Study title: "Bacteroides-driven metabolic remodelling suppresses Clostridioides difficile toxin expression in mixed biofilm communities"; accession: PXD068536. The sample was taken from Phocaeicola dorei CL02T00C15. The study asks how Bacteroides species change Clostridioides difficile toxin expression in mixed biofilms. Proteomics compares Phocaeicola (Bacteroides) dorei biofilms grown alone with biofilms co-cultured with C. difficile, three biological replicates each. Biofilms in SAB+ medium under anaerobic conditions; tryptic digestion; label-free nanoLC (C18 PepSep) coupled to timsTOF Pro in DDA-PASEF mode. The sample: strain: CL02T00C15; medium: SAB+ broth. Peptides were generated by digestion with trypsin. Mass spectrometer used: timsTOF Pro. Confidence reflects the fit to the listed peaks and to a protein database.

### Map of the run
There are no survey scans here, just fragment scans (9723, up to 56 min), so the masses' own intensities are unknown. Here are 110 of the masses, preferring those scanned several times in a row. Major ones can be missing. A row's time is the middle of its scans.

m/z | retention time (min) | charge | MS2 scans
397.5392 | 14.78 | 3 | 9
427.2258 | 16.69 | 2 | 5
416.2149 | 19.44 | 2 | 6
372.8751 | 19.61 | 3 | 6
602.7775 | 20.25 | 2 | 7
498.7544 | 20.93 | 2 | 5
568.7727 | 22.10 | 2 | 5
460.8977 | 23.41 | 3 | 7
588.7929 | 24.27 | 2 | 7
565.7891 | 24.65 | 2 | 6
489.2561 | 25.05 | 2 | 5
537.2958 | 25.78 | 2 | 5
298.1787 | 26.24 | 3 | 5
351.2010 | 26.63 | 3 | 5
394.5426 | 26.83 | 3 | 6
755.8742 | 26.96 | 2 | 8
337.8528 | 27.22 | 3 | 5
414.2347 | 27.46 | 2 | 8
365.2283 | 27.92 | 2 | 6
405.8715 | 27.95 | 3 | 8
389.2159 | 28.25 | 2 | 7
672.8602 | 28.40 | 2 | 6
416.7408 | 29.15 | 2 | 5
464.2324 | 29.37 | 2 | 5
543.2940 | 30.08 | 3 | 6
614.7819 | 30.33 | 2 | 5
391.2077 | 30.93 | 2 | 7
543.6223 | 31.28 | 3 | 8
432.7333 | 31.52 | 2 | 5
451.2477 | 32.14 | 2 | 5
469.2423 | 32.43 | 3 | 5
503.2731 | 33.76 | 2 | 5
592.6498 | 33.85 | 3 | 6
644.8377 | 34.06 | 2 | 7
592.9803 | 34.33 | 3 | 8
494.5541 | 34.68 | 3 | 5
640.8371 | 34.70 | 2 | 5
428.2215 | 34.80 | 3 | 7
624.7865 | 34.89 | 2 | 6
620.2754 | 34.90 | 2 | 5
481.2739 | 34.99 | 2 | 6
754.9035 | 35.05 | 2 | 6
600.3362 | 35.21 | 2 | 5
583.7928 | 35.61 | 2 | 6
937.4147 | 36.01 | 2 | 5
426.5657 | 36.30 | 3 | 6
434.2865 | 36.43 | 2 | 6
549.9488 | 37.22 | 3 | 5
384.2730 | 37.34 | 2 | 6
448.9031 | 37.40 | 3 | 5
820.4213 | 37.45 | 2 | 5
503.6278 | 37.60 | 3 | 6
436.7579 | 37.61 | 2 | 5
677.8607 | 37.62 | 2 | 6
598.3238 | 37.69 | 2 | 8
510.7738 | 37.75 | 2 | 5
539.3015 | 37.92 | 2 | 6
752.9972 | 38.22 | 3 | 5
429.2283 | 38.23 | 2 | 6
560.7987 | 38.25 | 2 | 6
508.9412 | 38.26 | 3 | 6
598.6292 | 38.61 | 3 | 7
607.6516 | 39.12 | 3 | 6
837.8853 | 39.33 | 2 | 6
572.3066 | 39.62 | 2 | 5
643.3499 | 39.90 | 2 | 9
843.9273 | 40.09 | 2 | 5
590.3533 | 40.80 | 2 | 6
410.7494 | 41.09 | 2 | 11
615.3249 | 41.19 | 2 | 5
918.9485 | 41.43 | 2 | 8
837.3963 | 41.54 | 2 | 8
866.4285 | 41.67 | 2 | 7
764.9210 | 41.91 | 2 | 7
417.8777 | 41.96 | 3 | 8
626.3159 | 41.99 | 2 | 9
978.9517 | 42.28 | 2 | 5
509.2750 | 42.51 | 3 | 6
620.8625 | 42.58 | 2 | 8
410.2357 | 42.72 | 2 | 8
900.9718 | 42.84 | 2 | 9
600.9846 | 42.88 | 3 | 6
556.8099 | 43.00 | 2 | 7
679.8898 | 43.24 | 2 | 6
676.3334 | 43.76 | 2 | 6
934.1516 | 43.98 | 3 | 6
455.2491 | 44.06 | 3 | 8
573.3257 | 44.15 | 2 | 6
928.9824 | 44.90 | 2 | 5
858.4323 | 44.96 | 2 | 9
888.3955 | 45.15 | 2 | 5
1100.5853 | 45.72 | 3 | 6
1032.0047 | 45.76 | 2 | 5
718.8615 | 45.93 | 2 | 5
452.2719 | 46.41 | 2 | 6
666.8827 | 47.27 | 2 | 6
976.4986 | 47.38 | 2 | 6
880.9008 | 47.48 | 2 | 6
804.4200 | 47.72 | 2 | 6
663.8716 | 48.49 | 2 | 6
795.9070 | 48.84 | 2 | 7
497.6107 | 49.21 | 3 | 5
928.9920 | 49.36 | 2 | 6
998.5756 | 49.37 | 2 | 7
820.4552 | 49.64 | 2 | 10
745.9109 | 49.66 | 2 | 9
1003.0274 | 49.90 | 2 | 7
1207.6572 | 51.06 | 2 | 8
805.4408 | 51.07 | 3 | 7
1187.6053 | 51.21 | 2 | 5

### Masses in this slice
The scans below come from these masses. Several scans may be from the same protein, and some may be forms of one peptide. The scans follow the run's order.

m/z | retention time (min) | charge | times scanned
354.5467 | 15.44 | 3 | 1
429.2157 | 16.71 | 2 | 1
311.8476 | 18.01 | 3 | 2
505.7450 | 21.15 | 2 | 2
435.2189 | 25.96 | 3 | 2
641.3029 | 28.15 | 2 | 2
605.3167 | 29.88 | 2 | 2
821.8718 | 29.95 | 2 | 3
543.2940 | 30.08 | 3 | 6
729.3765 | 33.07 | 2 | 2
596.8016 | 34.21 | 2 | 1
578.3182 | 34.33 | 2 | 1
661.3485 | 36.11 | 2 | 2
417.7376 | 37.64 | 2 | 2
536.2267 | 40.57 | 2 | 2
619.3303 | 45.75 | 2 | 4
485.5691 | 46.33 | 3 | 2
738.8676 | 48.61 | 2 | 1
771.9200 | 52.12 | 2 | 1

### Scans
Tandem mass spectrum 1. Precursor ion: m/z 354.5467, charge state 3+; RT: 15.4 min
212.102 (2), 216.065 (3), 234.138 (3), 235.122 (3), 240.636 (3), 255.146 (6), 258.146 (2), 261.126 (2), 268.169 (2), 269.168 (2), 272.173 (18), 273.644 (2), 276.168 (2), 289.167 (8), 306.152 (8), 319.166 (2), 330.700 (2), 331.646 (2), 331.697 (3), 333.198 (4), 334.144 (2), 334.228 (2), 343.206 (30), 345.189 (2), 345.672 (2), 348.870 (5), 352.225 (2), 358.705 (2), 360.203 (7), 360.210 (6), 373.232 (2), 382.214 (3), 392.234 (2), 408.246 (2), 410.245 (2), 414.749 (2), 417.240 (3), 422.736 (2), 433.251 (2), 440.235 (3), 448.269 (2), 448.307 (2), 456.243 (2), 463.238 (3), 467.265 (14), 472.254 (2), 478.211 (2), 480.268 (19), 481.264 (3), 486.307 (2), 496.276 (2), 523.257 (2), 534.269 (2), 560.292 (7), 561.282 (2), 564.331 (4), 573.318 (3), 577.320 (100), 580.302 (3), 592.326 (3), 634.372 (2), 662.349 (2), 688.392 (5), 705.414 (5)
Explained peaks:
mz,ion
272.173,y2 +PR
343.206,y3 +A
480.268,y4 +H
240.636,y4(2+)
577.320,y5 +P
289.167,y5(2+)
705.414,y6 +K
467.265,y8(2+) +DL
360.210,b6(2+)
255.146,y2-NH3
463.238,y4-NH3
560.292,y5-NH3
688.392,y6-NH3
348.870,precursor-NH3(3+)
Sequence: KDLKPHAPR
Chance of being right: 99%
Source protein: Polyribonucleotide nucleotidyltransferase (pnp, A0AA37KL73)

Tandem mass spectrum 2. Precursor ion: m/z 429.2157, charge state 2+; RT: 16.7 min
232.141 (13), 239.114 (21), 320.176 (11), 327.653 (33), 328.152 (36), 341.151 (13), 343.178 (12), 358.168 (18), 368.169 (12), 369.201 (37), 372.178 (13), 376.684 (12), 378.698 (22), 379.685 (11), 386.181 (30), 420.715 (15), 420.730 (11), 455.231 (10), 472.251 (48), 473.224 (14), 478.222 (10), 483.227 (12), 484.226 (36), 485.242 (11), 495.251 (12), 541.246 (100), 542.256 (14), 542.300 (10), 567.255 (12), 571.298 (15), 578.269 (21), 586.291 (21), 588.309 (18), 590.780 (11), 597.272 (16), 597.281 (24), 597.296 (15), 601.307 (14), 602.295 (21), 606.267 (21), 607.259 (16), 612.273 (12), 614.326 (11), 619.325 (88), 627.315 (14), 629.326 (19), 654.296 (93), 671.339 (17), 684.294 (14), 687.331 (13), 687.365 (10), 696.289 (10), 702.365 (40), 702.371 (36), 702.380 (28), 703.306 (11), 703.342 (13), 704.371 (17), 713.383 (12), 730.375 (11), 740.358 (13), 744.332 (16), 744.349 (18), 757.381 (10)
Explained peaks:
mz,ion
472.251,y4
619.325,y5 +F
378.698,y6(2+) +H
239.114,b2 +TH
386.181,b3 +F
483.227,b4 +P
597.281,b5 +N
358.168,y3-NH3
455.231,y4-NH3
602.295,y5-NH3
368.169,b3-H2O
Sequence: THFPNNK
Chance of being right: 98%
Source protein: Putative beta-lactamase-inhibitor-like PepSY-like domain-containing protein (CE91St7_33670, A0AA37NWU1)

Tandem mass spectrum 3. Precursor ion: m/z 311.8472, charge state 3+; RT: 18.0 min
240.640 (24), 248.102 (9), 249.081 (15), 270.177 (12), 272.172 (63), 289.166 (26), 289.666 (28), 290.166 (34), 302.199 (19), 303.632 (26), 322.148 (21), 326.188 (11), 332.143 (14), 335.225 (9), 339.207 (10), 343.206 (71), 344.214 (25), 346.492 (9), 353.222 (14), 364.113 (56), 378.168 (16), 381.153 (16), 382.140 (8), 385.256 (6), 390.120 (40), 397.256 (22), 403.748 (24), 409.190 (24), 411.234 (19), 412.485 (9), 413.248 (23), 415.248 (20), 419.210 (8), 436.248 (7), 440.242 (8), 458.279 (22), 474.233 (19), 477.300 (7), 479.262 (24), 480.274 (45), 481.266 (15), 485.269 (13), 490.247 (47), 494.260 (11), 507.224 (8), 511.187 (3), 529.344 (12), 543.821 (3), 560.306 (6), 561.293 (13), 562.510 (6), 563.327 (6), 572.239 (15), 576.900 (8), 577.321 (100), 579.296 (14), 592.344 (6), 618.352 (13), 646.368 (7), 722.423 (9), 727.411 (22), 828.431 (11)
Relative to scan 1, the neutral mass is about 128.10 Da lighter. The peaks in common include that scan's y2, y3, y4, y4(2+), y5 and y5(2+).
Explained peaks:
mz,ion
272.172,y2 +PR
343.206,y3 +A
480.274,y4 +H
240.640,y4(2+)
577.321,y5 +P
289.166,y5(2+)
326.188,y3-NH3
339.207,b3-H2O
436.248,b4-H2O
Sequence: DLKPHAPR
Chance of being right: 98%
Source protein: Polyribonucleotide nucleotidyltransferase (pnp, A0AA37KL73)

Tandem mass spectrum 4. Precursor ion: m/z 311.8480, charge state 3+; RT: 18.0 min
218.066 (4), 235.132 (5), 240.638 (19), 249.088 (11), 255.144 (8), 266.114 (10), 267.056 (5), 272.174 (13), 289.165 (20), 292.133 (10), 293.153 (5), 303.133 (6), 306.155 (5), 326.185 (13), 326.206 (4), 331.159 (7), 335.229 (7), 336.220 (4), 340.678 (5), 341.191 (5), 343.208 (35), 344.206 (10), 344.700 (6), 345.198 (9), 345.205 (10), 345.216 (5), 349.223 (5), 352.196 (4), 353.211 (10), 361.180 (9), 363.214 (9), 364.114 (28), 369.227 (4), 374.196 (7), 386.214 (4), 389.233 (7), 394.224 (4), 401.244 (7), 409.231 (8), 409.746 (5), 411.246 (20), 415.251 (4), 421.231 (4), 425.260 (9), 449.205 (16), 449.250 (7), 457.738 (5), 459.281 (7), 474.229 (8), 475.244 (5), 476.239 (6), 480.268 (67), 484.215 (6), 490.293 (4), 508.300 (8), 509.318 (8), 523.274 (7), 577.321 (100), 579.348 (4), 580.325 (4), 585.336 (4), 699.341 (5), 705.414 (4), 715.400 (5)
The same precursor as scan 3 and at about the same time. The peaks in common include scan 3's y2, y3, y4, y4(2+), y5 and y5(2+).
Explained peaks:
mz,ion
272.174,y2 +PR
343.208,y3 +A
480.268,y4 +H
240.638,y4(2+)
577.321,y5 +P
289.165,y5(2+)
705.414,y6 +K
353.211,y6(2+)
255.144,y2-NH3
326.185,y3-NH3
344.700,y6-NH3(2+)
401.244,y7-NH3(2+)
306.155,internal PHA
363.214,internal KPH
Sequence: DLKPHAPR
Chance of being right: 99%
Source protein: Polyribonucleotide nucleotidyltransferase (pnp, A0AA37KL73)

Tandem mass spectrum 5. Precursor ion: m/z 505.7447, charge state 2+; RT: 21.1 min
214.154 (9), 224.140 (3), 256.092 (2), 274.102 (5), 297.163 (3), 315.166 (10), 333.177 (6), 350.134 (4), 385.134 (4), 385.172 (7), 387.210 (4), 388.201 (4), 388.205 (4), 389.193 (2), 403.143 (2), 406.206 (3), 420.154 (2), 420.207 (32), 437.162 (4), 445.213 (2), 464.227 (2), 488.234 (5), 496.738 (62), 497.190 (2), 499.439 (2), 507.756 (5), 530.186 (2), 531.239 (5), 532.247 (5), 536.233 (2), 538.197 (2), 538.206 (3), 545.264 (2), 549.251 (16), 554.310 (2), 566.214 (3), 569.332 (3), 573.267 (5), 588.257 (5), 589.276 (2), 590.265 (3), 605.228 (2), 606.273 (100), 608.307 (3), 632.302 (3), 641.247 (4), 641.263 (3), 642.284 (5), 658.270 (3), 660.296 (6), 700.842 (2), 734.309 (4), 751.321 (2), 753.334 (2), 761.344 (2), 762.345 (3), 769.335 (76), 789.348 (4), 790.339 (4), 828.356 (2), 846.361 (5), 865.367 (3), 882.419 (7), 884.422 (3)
Explained peaks:
mz,ion
333.177,y3 +EGK
420.207,y4 +S
549.251,y5 +E
606.273,y6 +G
769.335,y7 +Y
385.172,y7(2+)
882.419,y8 +L
315.166,y3-H2O
531.239,y5-H2O
588.257,y6-H2O
751.321,y7-H2O
224.140,b2-H2O
573.267,b5-H2O
660.296,b6-H2O
789.348,b7-H2O
846.361,b8-H2O
214.154,a2
496.738,precursor-H2O(2+)
256.092,internal GES-H2O
274.102,internal GES
350.134,internal YGE
403.143,internal GESE
Sequence: QLYGESEGK
Chance of being right: 99%
Source protein: Glucose-6-phosphate isomerase (pgi, A0AA37KKW3)

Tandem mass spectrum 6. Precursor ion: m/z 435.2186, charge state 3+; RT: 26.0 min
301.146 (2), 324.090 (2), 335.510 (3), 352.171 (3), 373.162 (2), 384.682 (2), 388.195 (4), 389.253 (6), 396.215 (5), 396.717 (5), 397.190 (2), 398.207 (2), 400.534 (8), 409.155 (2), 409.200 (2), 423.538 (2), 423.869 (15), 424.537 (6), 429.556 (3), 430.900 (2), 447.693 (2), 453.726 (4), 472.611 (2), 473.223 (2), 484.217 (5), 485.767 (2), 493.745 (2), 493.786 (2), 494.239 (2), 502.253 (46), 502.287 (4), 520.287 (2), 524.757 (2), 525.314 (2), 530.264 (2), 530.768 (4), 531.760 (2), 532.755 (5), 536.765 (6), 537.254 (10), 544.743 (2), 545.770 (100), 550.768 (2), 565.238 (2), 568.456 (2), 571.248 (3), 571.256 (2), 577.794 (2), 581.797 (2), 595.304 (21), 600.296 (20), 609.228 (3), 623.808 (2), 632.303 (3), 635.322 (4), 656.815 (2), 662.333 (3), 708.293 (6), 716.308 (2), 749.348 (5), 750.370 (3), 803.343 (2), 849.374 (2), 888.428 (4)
Explained peaks:
mz,ion
389.253,y3 +TIR
520.287,y4 +M
635.322,y5 +D
396.215,y6(2+) +R
453.726,y7(2+) +D
502.253,y8(2+) +P
545.770,y9(2+) +S
595.304,y10(2+) +V
301.146,b3 +NVS
398.207,b4 +P
502.287,y4-H2O
888.428,y7-H2O
493.745,y8-NH3(2+)
536.765,y9-H2O(2+)
537.254,y9-NH3(2+)
484.217,internal PDRD
716.308,internal PDRDMT
Sequence: NVSPDRDMTIR
Chance of being right: 99%
Source protein: DUF3244 domain-containing protein (QNN11_20625, A0AA95HTX1)

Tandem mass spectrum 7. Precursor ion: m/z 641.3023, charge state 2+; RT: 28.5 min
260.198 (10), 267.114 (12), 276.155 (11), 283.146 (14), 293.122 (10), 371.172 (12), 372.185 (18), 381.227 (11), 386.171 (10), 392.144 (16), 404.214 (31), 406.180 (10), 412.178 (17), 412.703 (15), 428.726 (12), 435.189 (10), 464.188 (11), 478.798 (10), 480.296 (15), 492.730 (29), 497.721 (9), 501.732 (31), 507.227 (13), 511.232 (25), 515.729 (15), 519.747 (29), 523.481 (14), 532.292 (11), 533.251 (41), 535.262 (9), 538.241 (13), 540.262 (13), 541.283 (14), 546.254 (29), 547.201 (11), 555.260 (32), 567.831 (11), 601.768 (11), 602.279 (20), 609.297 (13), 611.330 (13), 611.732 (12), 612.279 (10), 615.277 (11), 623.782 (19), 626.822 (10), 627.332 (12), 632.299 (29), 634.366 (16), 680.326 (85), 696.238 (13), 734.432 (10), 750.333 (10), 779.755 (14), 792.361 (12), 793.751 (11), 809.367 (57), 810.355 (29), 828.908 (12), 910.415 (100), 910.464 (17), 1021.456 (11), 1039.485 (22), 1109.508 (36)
Explained peaks:
mz,ion
404.214,y4
533.251,y5 +E
680.326,y6 +F
809.367,y7 +E
910.415,y8 +T
519.747,y9(2+) +Q
1109.508,y10 +A
555.260,y10(2+)
372.185,b4
602.279,b6 +TE
1021.456,y9-NH3
511.232,y9-NH3(2+)
546.254,y10-H2O(2+)
632.299,precursor-H2O(2+)
392.144,internal FED
Sequence: ATAQTEFEDAAK
Chance of being right: 99%
Source protein: SusD/RagB family nutrient-binding outer membrane lipoprotein (CE91St7_06680, A0A076IXJ2)

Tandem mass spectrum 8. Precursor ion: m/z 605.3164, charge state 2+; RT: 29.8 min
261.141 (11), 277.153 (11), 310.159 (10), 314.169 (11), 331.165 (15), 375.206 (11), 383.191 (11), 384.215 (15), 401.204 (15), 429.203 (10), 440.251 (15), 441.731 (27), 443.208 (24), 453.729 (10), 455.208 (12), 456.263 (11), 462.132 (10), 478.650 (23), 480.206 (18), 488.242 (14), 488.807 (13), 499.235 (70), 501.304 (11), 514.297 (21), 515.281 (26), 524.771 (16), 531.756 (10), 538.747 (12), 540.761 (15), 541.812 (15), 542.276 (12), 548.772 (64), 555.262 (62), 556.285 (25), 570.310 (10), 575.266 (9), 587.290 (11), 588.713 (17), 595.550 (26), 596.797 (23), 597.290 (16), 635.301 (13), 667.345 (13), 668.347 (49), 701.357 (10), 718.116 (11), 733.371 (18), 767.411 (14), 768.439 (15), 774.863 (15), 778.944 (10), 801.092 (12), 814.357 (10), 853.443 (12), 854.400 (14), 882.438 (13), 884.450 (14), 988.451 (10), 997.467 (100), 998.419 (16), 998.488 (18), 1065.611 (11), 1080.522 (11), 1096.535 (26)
Explained peaks:
mz,ion
555.262,y4
668.347,y5 +L
767.411,y6 +V
384.215,y6(2+)
882.438,y7 +D
441.731,y7(2+)
997.467,y8 +D
499.235,y8(2+)
1096.535,y9 +V
548.772,y9(2+)
443.208,b4
542.276,b5 +V
375.206,y6-H2O(2+)
596.797,precursor-NH3(2+)
Sequence: IVDDVLDQHR
Chance of being right: 99%
Source protein: Polyribonucleotide nucleotidyltransferase (pnp, A0AA37KL73)

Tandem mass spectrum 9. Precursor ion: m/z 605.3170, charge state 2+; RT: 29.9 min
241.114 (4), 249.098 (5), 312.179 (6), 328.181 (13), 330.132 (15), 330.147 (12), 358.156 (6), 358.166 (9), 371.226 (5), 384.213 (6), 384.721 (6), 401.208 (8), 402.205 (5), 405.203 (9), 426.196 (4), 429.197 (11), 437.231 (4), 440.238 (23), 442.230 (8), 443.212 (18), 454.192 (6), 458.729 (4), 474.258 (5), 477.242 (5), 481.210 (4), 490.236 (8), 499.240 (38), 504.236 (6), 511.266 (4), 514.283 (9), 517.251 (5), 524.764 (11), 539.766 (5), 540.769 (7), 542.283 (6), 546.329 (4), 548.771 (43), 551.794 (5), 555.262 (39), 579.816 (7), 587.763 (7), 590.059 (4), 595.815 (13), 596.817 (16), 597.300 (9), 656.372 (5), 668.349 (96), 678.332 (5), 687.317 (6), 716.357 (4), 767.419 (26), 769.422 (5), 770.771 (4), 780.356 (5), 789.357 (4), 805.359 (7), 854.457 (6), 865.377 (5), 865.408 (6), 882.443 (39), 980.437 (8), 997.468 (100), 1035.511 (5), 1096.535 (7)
The same precursor as scan 8 and at about the same time. Shared peaks include scan 8's y5, y6, y6(2+), y7, y8, y8(2+), y9 and y9(2+).
Explained peaks:
mz,ion
312.179,y2 +HR
440.238,y3 +Q
555.262,y4 +D
668.349,y5 +L
767.419,y6 +V
384.213,y6(2+)
882.443,y7 +D
997.468,y8 +D
499.240,y8(2+)
1096.535,y9 +V
548.771,y9(2+)
328.181,b3 +IVD
443.212,b4 +D
542.283,b5 +V
1035.511,b9
865.408,y7-NH3
980.437,y8-NH3
490.236,y8-H2O(2+)
539.766,y9-H2O(2+)
514.283,a5
330.132,internal VDD
429.197,internal VDDV
Sequence: IVDDVLDQHR
Chance of being right: 99%
Source protein: Polyribonucleotide nucleotidyltransferase (pnp, A0AA37KL73)

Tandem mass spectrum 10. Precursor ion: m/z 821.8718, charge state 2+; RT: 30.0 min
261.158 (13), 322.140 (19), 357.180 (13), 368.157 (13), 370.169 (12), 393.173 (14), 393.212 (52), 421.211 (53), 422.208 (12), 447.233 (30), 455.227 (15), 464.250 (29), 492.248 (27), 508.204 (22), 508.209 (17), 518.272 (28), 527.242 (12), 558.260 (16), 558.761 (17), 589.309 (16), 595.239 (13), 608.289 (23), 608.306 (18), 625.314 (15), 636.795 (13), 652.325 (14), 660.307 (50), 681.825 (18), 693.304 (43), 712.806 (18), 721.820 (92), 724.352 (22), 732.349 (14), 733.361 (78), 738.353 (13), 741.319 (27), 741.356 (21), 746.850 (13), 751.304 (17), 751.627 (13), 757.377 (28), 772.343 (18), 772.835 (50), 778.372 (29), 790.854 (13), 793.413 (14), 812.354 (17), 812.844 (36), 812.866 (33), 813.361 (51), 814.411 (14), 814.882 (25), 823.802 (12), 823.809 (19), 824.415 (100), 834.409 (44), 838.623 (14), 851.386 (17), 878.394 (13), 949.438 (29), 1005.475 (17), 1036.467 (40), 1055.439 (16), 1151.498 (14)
Explained peaks:
mz,ion
261.158,y2 +NK
447.233,y3 +W
518.272,y4 +A
589.309,y5 +A
733.361,y7 +GS
834.409,y8 +T
949.438,y9 +D
1036.467,y10 +S
1151.498,y11 +D
693.304,y13(2+) +YA
721.820,y14(2+) +G
772.343,y15(2+) +T
421.211,b4
492.248,b5 +A
712.806,y14-H2O(2+)
393.212,a4
464.250,a5
812.866,precursor-H2O(2+)
813.361,precursor-NH3(2+)
322.140,internal TGY
Sequence: VTGYADSDTGSAAWNK
Chance of being right: 99%
Source protein: Membrane protein (CE91St7_05280, A0AA37KBU9)

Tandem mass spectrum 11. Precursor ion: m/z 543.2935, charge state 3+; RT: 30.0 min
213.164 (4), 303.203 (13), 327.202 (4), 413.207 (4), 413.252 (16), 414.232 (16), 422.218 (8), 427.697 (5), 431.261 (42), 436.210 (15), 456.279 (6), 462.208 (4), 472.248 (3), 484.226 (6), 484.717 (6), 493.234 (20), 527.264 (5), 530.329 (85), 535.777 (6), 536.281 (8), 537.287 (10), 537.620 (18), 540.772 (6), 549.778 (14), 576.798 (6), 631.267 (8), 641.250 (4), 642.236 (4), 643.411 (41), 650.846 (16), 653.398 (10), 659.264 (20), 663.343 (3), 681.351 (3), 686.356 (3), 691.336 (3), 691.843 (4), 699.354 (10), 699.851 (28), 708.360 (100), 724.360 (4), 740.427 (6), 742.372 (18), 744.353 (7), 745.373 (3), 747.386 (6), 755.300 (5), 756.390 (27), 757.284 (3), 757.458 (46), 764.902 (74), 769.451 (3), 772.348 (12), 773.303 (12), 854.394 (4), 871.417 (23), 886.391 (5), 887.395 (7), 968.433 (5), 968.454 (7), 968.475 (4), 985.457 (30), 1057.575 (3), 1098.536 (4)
Explained peaks: -
Sequence: unidentified

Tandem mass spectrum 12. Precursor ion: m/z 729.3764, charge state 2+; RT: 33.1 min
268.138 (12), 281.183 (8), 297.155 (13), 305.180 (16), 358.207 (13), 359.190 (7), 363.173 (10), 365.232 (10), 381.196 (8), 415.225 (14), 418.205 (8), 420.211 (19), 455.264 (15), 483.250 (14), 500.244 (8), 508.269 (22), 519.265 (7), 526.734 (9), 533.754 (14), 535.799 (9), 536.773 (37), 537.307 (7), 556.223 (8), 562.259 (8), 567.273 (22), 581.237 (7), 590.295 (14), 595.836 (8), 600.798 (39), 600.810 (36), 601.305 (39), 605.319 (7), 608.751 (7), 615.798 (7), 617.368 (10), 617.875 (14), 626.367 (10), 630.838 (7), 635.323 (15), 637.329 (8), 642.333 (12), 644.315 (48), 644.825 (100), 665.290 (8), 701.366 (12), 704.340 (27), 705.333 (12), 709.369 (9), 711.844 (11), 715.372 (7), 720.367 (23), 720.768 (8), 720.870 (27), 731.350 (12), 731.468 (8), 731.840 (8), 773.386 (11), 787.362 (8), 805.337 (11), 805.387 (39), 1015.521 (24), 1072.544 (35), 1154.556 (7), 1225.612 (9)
Explained peaks:
mz,ion
305.180,y3 +ASK
420.211,y4 +D
567.273,y5 +F
704.340,y6 +H
805.387,y7 +T
1015.521,y9 +PI
508.269,y9(2+)
1072.544,y10 +G
536.773,y10(2+)
600.798,y12(2+) +GA
644.315,y13(2+) +S
787.362,y7-H2O
635.323,y13-H2O(2+)
297.155,b4-H2O
720.367,precursor-H2O(2+)
720.870,precursor-NH3(2+)
601.305,y12(2+) M+1
Sequence: GISGAGPITHFDASK
Chance of being right: 99%
Source protein: 3-oxoacyl-[acyl-carrier-protein] synthase 2 (fabF, A0A076J2S5)

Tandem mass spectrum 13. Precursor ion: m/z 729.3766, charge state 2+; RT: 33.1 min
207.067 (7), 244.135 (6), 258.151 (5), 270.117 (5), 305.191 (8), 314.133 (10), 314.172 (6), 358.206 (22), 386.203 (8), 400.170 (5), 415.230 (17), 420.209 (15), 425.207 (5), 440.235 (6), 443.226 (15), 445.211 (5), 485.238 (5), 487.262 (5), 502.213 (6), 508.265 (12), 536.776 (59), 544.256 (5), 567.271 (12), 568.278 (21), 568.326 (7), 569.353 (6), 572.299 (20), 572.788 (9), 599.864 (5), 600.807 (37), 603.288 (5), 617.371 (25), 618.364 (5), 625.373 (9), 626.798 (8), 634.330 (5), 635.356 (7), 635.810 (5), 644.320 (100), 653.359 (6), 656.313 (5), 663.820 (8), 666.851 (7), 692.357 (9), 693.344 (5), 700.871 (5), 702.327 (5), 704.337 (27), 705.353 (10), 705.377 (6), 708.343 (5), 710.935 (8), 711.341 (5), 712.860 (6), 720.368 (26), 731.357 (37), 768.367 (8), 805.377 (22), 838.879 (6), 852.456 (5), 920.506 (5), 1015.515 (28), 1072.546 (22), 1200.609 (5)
Same precursor as scan 12 and at about the same time. Shared peaks include that scan's y6, y7, y9, y9(2+), y10, y10(2+), y12(2+) and y13(2+).
Explained peaks:
mz,ion
420.209,y4
567.271,y5 +F
704.337,y6 +H
805.377,y7 +T
1015.515,y9 +PI
508.265,y9(2+)
1072.546,y10 +G
536.776,y10(2+)
572.299,y11(2+) +A
1200.609,y12 +G
600.807,y12(2+)
644.320,y13(2+) +S
700.871,y14(2+) +I
386.203,b5
443.226,b6 +G
653.359,b8 +PI
656.313,b14(2+)
635.810,y13-NH3(2+)
692.357,y14-NH3(2+)
425.207,b6-H2O
635.356,b8-H2O
568.278,b12-H2O(2+)
415.230,a6
720.368,precursor-H2O(2+)
Sequence: GISGAGPITHFDASK
Chance of being right: 99%
Source protein: 3-oxoacyl-[acyl-carrier-protein] synthase 2 (fabF, A0A076J2S5)

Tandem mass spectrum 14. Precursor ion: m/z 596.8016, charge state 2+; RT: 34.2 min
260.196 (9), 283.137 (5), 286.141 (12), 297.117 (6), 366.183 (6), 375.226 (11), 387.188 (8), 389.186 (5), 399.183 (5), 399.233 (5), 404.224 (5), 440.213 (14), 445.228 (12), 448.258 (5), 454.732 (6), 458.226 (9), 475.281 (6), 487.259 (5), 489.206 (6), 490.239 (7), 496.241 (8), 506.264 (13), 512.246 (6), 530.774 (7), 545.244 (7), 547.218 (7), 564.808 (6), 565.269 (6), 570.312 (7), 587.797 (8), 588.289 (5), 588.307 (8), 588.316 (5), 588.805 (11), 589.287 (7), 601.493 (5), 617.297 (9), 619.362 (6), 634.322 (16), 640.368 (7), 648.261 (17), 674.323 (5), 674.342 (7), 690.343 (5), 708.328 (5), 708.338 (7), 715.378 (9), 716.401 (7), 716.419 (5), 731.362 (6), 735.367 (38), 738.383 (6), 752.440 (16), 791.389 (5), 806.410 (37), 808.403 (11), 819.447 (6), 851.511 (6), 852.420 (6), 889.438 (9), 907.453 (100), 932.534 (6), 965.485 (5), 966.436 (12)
Explained peaks:
mz,ion
260.196,y2 +IK
375.226,y3 +D
506.264,y4 +M
634.322,y5 +Q
735.367,y6 +T
806.410,y7 +A
907.453,y8 +T
286.141,b3 +DGI
387.188,b4 +T
458.226,b5 +A
617.297,y5-NH3
889.438,y8-H2O
445.228,y8-H2O(2+)
530.774,y10-NH3(2+)
440.213,b5-H2O
587.797,precursor-H2O(2+)
588.289,precursor-NH3(2+)
Sequence: DGITATQMDIK
Chance of being right: 99%
Source protein: Polyribonucleotide nucleotidyltransferase (pnp, A0AA37KL73)

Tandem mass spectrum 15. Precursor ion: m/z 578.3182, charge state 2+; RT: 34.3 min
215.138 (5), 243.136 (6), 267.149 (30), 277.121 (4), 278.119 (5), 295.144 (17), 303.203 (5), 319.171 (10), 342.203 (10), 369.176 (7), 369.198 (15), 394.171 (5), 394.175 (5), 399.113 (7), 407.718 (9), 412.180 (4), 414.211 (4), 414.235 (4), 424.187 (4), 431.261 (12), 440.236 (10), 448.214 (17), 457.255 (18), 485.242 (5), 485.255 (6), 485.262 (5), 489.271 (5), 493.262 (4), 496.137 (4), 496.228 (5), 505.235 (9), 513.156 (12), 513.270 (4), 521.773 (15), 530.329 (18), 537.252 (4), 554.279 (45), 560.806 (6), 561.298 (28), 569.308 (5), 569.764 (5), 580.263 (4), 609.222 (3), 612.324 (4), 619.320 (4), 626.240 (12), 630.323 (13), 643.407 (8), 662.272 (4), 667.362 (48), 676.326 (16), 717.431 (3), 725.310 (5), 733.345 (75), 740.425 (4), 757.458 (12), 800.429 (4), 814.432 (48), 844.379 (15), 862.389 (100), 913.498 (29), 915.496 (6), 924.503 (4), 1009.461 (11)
Explained peaks:
mz,ion
369.198,y3 +HGR
440.236,y4 +A
554.279,y5 +N
667.362,y6 +L
814.432,y7 +F
407.718,y7(2+)
913.498,y8 +V
457.255,y8(2+)
521.773,y9(2+) +E
243.136,b2 +IE
342.203,b3 +V
489.271,b4 +F
924.503,b8
537.252,y5-NH3
215.138,a2
569.308,precursor-H2O(2+)
Sequence: IEVFLNAHGR
Chance of being right: 99%
Source protein: beta-N-acetylhexosaminidase (FSA04_06635, A0A5C6L8R9)

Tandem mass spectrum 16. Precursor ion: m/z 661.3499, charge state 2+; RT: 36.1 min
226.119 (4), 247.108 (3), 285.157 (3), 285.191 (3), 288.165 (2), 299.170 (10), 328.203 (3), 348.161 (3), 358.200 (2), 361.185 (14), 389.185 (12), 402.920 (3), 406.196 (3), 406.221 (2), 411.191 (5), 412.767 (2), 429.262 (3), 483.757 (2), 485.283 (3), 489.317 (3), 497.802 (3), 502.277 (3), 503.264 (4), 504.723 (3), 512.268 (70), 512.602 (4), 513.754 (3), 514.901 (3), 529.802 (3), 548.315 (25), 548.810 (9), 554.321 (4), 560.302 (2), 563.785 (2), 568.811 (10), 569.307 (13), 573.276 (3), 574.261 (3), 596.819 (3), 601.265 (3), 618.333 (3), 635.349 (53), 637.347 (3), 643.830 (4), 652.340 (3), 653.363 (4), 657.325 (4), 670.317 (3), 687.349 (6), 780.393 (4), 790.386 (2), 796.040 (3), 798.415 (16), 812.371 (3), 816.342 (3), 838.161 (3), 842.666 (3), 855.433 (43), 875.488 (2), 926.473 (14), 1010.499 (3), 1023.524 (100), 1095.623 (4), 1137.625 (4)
Explained peaks:
mz,ion
635.349,y5
798.415,y6 +Y
855.433,y7 +G
926.473,y8 +A
1023.524,y9 +P
512.268,y9(2+)
568.811,y10(2+) +I
299.170,b3 +GQI
687.349,b7
618.333,y5-NH3
780.393,y6-H2O
503.264,y9-H2O(2+)
560.302,y10-NH3(2+)
670.317,b7-NH3
652.340,precursor-H2O(2+)
226.119,internal PAG
389.185,internal PAGY
569.307,y10(2+) M+1
Sequence: GQIPAGYPYTVR
Chance of being right: 99%
Source protein: Polyribonucleotide nucleotidyltransferase (pnp, A0AA37KL73)

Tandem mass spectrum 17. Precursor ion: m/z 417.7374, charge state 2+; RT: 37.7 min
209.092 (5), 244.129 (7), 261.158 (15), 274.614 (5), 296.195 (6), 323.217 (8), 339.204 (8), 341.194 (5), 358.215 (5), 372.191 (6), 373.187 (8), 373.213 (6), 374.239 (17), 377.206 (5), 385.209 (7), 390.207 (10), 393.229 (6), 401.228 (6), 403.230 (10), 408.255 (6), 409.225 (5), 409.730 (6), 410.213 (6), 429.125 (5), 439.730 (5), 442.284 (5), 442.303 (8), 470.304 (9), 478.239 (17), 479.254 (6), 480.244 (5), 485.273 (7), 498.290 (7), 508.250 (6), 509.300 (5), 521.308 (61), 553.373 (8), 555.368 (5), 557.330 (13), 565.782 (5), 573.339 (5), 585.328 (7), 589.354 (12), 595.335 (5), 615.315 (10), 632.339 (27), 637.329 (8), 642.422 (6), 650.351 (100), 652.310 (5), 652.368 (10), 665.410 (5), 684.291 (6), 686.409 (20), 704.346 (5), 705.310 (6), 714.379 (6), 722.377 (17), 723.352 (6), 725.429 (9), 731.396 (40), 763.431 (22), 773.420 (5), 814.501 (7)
Explained peaks: -
Sequence: no reliable match

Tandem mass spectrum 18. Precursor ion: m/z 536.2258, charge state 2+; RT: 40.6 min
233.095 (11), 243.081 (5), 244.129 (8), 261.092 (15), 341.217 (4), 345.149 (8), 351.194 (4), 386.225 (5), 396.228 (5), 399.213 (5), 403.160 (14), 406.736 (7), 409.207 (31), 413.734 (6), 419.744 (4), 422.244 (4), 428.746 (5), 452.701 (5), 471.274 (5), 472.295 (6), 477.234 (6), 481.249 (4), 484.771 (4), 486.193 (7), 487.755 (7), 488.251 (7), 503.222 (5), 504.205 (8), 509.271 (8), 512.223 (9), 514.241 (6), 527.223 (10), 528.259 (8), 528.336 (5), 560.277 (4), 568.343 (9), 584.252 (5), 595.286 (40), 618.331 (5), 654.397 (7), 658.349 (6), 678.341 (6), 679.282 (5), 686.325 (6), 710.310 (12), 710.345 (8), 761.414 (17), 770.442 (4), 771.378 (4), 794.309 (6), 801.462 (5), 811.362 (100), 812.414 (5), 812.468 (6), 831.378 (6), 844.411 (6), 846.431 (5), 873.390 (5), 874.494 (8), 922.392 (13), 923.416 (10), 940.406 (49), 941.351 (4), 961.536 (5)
Explained peaks:
mz,ion
409.207,y3 +FDK
595.286,y4 +W
710.310,y5 +D
811.362,y6 +T
940.406,y7 +E
261.092,b2 +ME
244.129,y2-H2O
922.392,y7-H2O
243.081,b2-H2O
233.095,a2
527.223,precursor-H2O(2+)
403.160,internal TDW
Sequence: METDWFDK
Chance of being right: 99%
Source protein: Putative beta-lactamase-inhibitor-like PepSY-like domain-containing protein (CE91St7_33670, A0AA37NWU1)

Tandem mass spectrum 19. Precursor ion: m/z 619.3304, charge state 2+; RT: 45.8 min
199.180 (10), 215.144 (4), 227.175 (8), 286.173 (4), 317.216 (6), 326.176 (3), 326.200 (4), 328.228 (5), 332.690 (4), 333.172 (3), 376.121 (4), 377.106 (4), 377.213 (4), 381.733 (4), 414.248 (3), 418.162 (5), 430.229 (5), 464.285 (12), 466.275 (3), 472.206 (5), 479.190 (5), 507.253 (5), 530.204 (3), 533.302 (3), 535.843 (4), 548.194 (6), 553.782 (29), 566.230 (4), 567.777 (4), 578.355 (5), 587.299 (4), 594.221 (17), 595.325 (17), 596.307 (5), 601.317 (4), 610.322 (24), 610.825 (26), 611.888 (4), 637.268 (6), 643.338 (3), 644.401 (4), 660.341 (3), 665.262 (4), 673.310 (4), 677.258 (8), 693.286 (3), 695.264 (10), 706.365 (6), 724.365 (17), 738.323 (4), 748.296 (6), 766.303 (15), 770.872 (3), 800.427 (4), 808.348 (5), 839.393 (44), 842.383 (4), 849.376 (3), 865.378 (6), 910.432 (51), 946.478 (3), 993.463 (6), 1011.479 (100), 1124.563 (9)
Explained peaks:
mz,ion
317.216,y3 +AVK
464.285,y4 +F
595.325,y5 +M
724.365,y6 +E
839.393,y7 +D
910.432,y8 +A
1011.479,y9 +T
1124.563,y10 +L
227.175,b2 +IL
706.365,y6-H2O
993.463,y9-H2O
553.782,y10-H2O(2+)
199.180,a2
610.322,precursor-H2O(2+)
610.825,precursor-H2O(2+) M+1
Sequence: ILTADEMFAVK
Chance of being right: 99%
Source protein: SusD/RagB family nutrient-binding outer membrane lipoprotein (CE91St7_06680, A0A076IXJ2)

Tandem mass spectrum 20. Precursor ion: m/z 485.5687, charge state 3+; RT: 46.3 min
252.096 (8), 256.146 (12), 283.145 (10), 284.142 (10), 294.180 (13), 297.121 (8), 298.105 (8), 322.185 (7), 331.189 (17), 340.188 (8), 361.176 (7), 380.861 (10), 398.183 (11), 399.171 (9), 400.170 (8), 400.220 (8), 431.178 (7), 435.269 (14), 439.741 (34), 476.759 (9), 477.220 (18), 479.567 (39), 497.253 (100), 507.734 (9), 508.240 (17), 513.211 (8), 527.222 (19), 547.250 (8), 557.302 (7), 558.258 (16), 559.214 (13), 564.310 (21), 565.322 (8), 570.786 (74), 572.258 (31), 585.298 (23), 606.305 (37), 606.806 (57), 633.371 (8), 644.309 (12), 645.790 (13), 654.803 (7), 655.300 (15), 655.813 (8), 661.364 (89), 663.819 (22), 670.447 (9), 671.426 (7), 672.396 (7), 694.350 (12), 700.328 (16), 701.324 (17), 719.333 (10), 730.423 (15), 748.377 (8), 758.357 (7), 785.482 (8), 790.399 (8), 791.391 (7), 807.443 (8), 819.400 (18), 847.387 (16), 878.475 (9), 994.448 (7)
Explained peaks:
mz,ion
294.180,y2 +FK
694.350,y5 +RDE
807.443,y6 +I
878.475,y7 +A
439.741,y7(2+)
497.253,y8(2+) +D
570.786,y9(2+) +F
380.861,y9(3+)
606.305,y10(2+) +A
663.819,y11(2+) +D
654.803,b11(2+)
655.300,y11-NH3(2+)
297.121,b3-H2O
298.105,b3-NH3
559.214,b5-H2O
507.734,b9-H2O(2+)
572.258,b10-H2O(2+)
645.790,b11-H2O(2+)
479.567,precursor-H2O(3+)
Sequence: QDAFDAIRDEFK
Chance of being right: 99%
Source protein: Polyribonucleotide nucleotidyltransferase (pnp, A0AA37KL73)

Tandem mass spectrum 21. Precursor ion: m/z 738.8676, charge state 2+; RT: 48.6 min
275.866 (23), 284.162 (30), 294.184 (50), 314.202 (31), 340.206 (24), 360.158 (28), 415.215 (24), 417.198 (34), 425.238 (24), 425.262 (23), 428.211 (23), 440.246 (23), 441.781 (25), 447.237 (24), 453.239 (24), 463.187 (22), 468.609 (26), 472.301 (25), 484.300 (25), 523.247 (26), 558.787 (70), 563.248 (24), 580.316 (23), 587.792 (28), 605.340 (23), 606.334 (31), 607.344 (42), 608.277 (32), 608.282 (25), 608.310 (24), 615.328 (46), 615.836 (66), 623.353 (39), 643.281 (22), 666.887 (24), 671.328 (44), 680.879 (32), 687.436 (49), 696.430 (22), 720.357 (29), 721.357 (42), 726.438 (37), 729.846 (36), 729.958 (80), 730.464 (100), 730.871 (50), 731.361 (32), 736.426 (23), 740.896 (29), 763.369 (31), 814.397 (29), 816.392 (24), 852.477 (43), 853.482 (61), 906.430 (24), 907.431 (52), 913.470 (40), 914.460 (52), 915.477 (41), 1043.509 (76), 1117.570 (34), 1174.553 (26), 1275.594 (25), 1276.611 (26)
Explained peaks:
mz,ion
605.340,y5
906.430,y8 +DAD
558.787,y10(2+) +PL
615.328,y11(2+) +L
360.158,b3 +MDL
729.846,precursor-NH3(2+)
907.431,y8 M+1
Sequence: MDLPLDADGYIPR selected as M+1
Chance of being right: 85%
Source protein: S9 family peptidase (QNN11_06505, A0AA95KX61)

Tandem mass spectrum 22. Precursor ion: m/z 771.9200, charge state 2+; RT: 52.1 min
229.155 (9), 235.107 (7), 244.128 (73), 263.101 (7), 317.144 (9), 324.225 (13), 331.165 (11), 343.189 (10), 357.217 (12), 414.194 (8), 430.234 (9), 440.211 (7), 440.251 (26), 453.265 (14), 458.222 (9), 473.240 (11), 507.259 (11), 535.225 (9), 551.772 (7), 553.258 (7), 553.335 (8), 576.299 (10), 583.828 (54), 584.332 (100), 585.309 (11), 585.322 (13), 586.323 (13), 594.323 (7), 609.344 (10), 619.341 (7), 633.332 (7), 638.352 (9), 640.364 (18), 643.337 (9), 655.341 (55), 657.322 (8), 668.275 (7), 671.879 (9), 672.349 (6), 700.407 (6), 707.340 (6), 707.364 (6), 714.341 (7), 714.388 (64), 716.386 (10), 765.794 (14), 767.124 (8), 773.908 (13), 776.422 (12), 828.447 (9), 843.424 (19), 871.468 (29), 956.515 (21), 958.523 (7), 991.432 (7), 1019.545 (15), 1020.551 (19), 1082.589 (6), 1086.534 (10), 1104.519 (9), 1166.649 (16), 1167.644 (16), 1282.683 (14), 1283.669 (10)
Explained peaks: -
Sequence: unassigned

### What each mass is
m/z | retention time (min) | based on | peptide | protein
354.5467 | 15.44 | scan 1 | KDLKPHAPR | pnp
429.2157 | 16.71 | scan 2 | THFPNNK | Putative beta-lactamase-inhibitor-like PepSY-like domain-containing protein (A0AA37NWU1)
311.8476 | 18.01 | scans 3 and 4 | DLKPHAPR | pnp
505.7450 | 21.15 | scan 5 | QLYGESEGK | pgi
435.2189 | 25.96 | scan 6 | NVSPDRDMTIR | DUF3244 domain-containing protein (A0AA95HTX1)
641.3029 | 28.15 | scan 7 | ATAQTEFEDAAK | SusD/RagB family nutrient-binding outer membrane lipoprotein (A0A076IXJ2)
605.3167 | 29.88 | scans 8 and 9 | IVDDVLDQHR | pnp
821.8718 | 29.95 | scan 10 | VTGYADSDTGSAAWNK | Membrane protein (A0AA37KBU9)
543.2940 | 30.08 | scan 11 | unknown | -
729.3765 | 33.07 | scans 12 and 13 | GISGAGPITHFDASK | fabF
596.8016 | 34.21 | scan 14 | DGITATQMDIK | pnp
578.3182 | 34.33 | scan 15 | IEVFLNAHGR | beta-N-acetylhexosaminidase (A0A5C6L8R9)
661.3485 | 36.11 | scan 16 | GQIPAGYPYTVR | pnp
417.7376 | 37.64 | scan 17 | unknown | -
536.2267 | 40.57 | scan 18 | METDWFDK | Putative beta-lactamase-inhibitor-like PepSY-like domain-containing protein (A0AA37NWU1)
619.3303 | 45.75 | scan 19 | ILTADEMFAVK | SusD/RagB family nutrient-binding outer membrane lipoprotein (A0A076IXJ2)
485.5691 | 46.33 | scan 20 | QDAFDAIRDEFK | pnp
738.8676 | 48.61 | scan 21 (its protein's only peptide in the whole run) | MDLPLDADGYIPR selected as M+1 | S9 family peptidase (A0AA95KX61) (rests on one peptide)
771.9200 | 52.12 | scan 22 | unknown | -

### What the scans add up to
- Scans 1, 3, 4, 8, 9, 14, 16 and 20: 6 peptides of Polyribonucleotide nucleotidyltransferase (pnp, A0AA37KL73). These scans cover residues 288-299, 385-394, 434-445, 521-531 and 567-575 of its 728 residues.
- Scans 2 and 18: 2 peptides of Putative beta-lactamase-inhibitor-like PepSY-like domain-containing protein (CE91St7_33670, A0AA37NWU1). These scans cover residues 44-50 and 56-63 of its 148 residues.
- Scans 7 and 19: 2 peptides of SusD/RagB family nutrient-binding outer membrane lipoprotein (CE91St7_06680, A0A076IXJ2). These scans cover residues 233-244 and 248-258 of its 656 residues.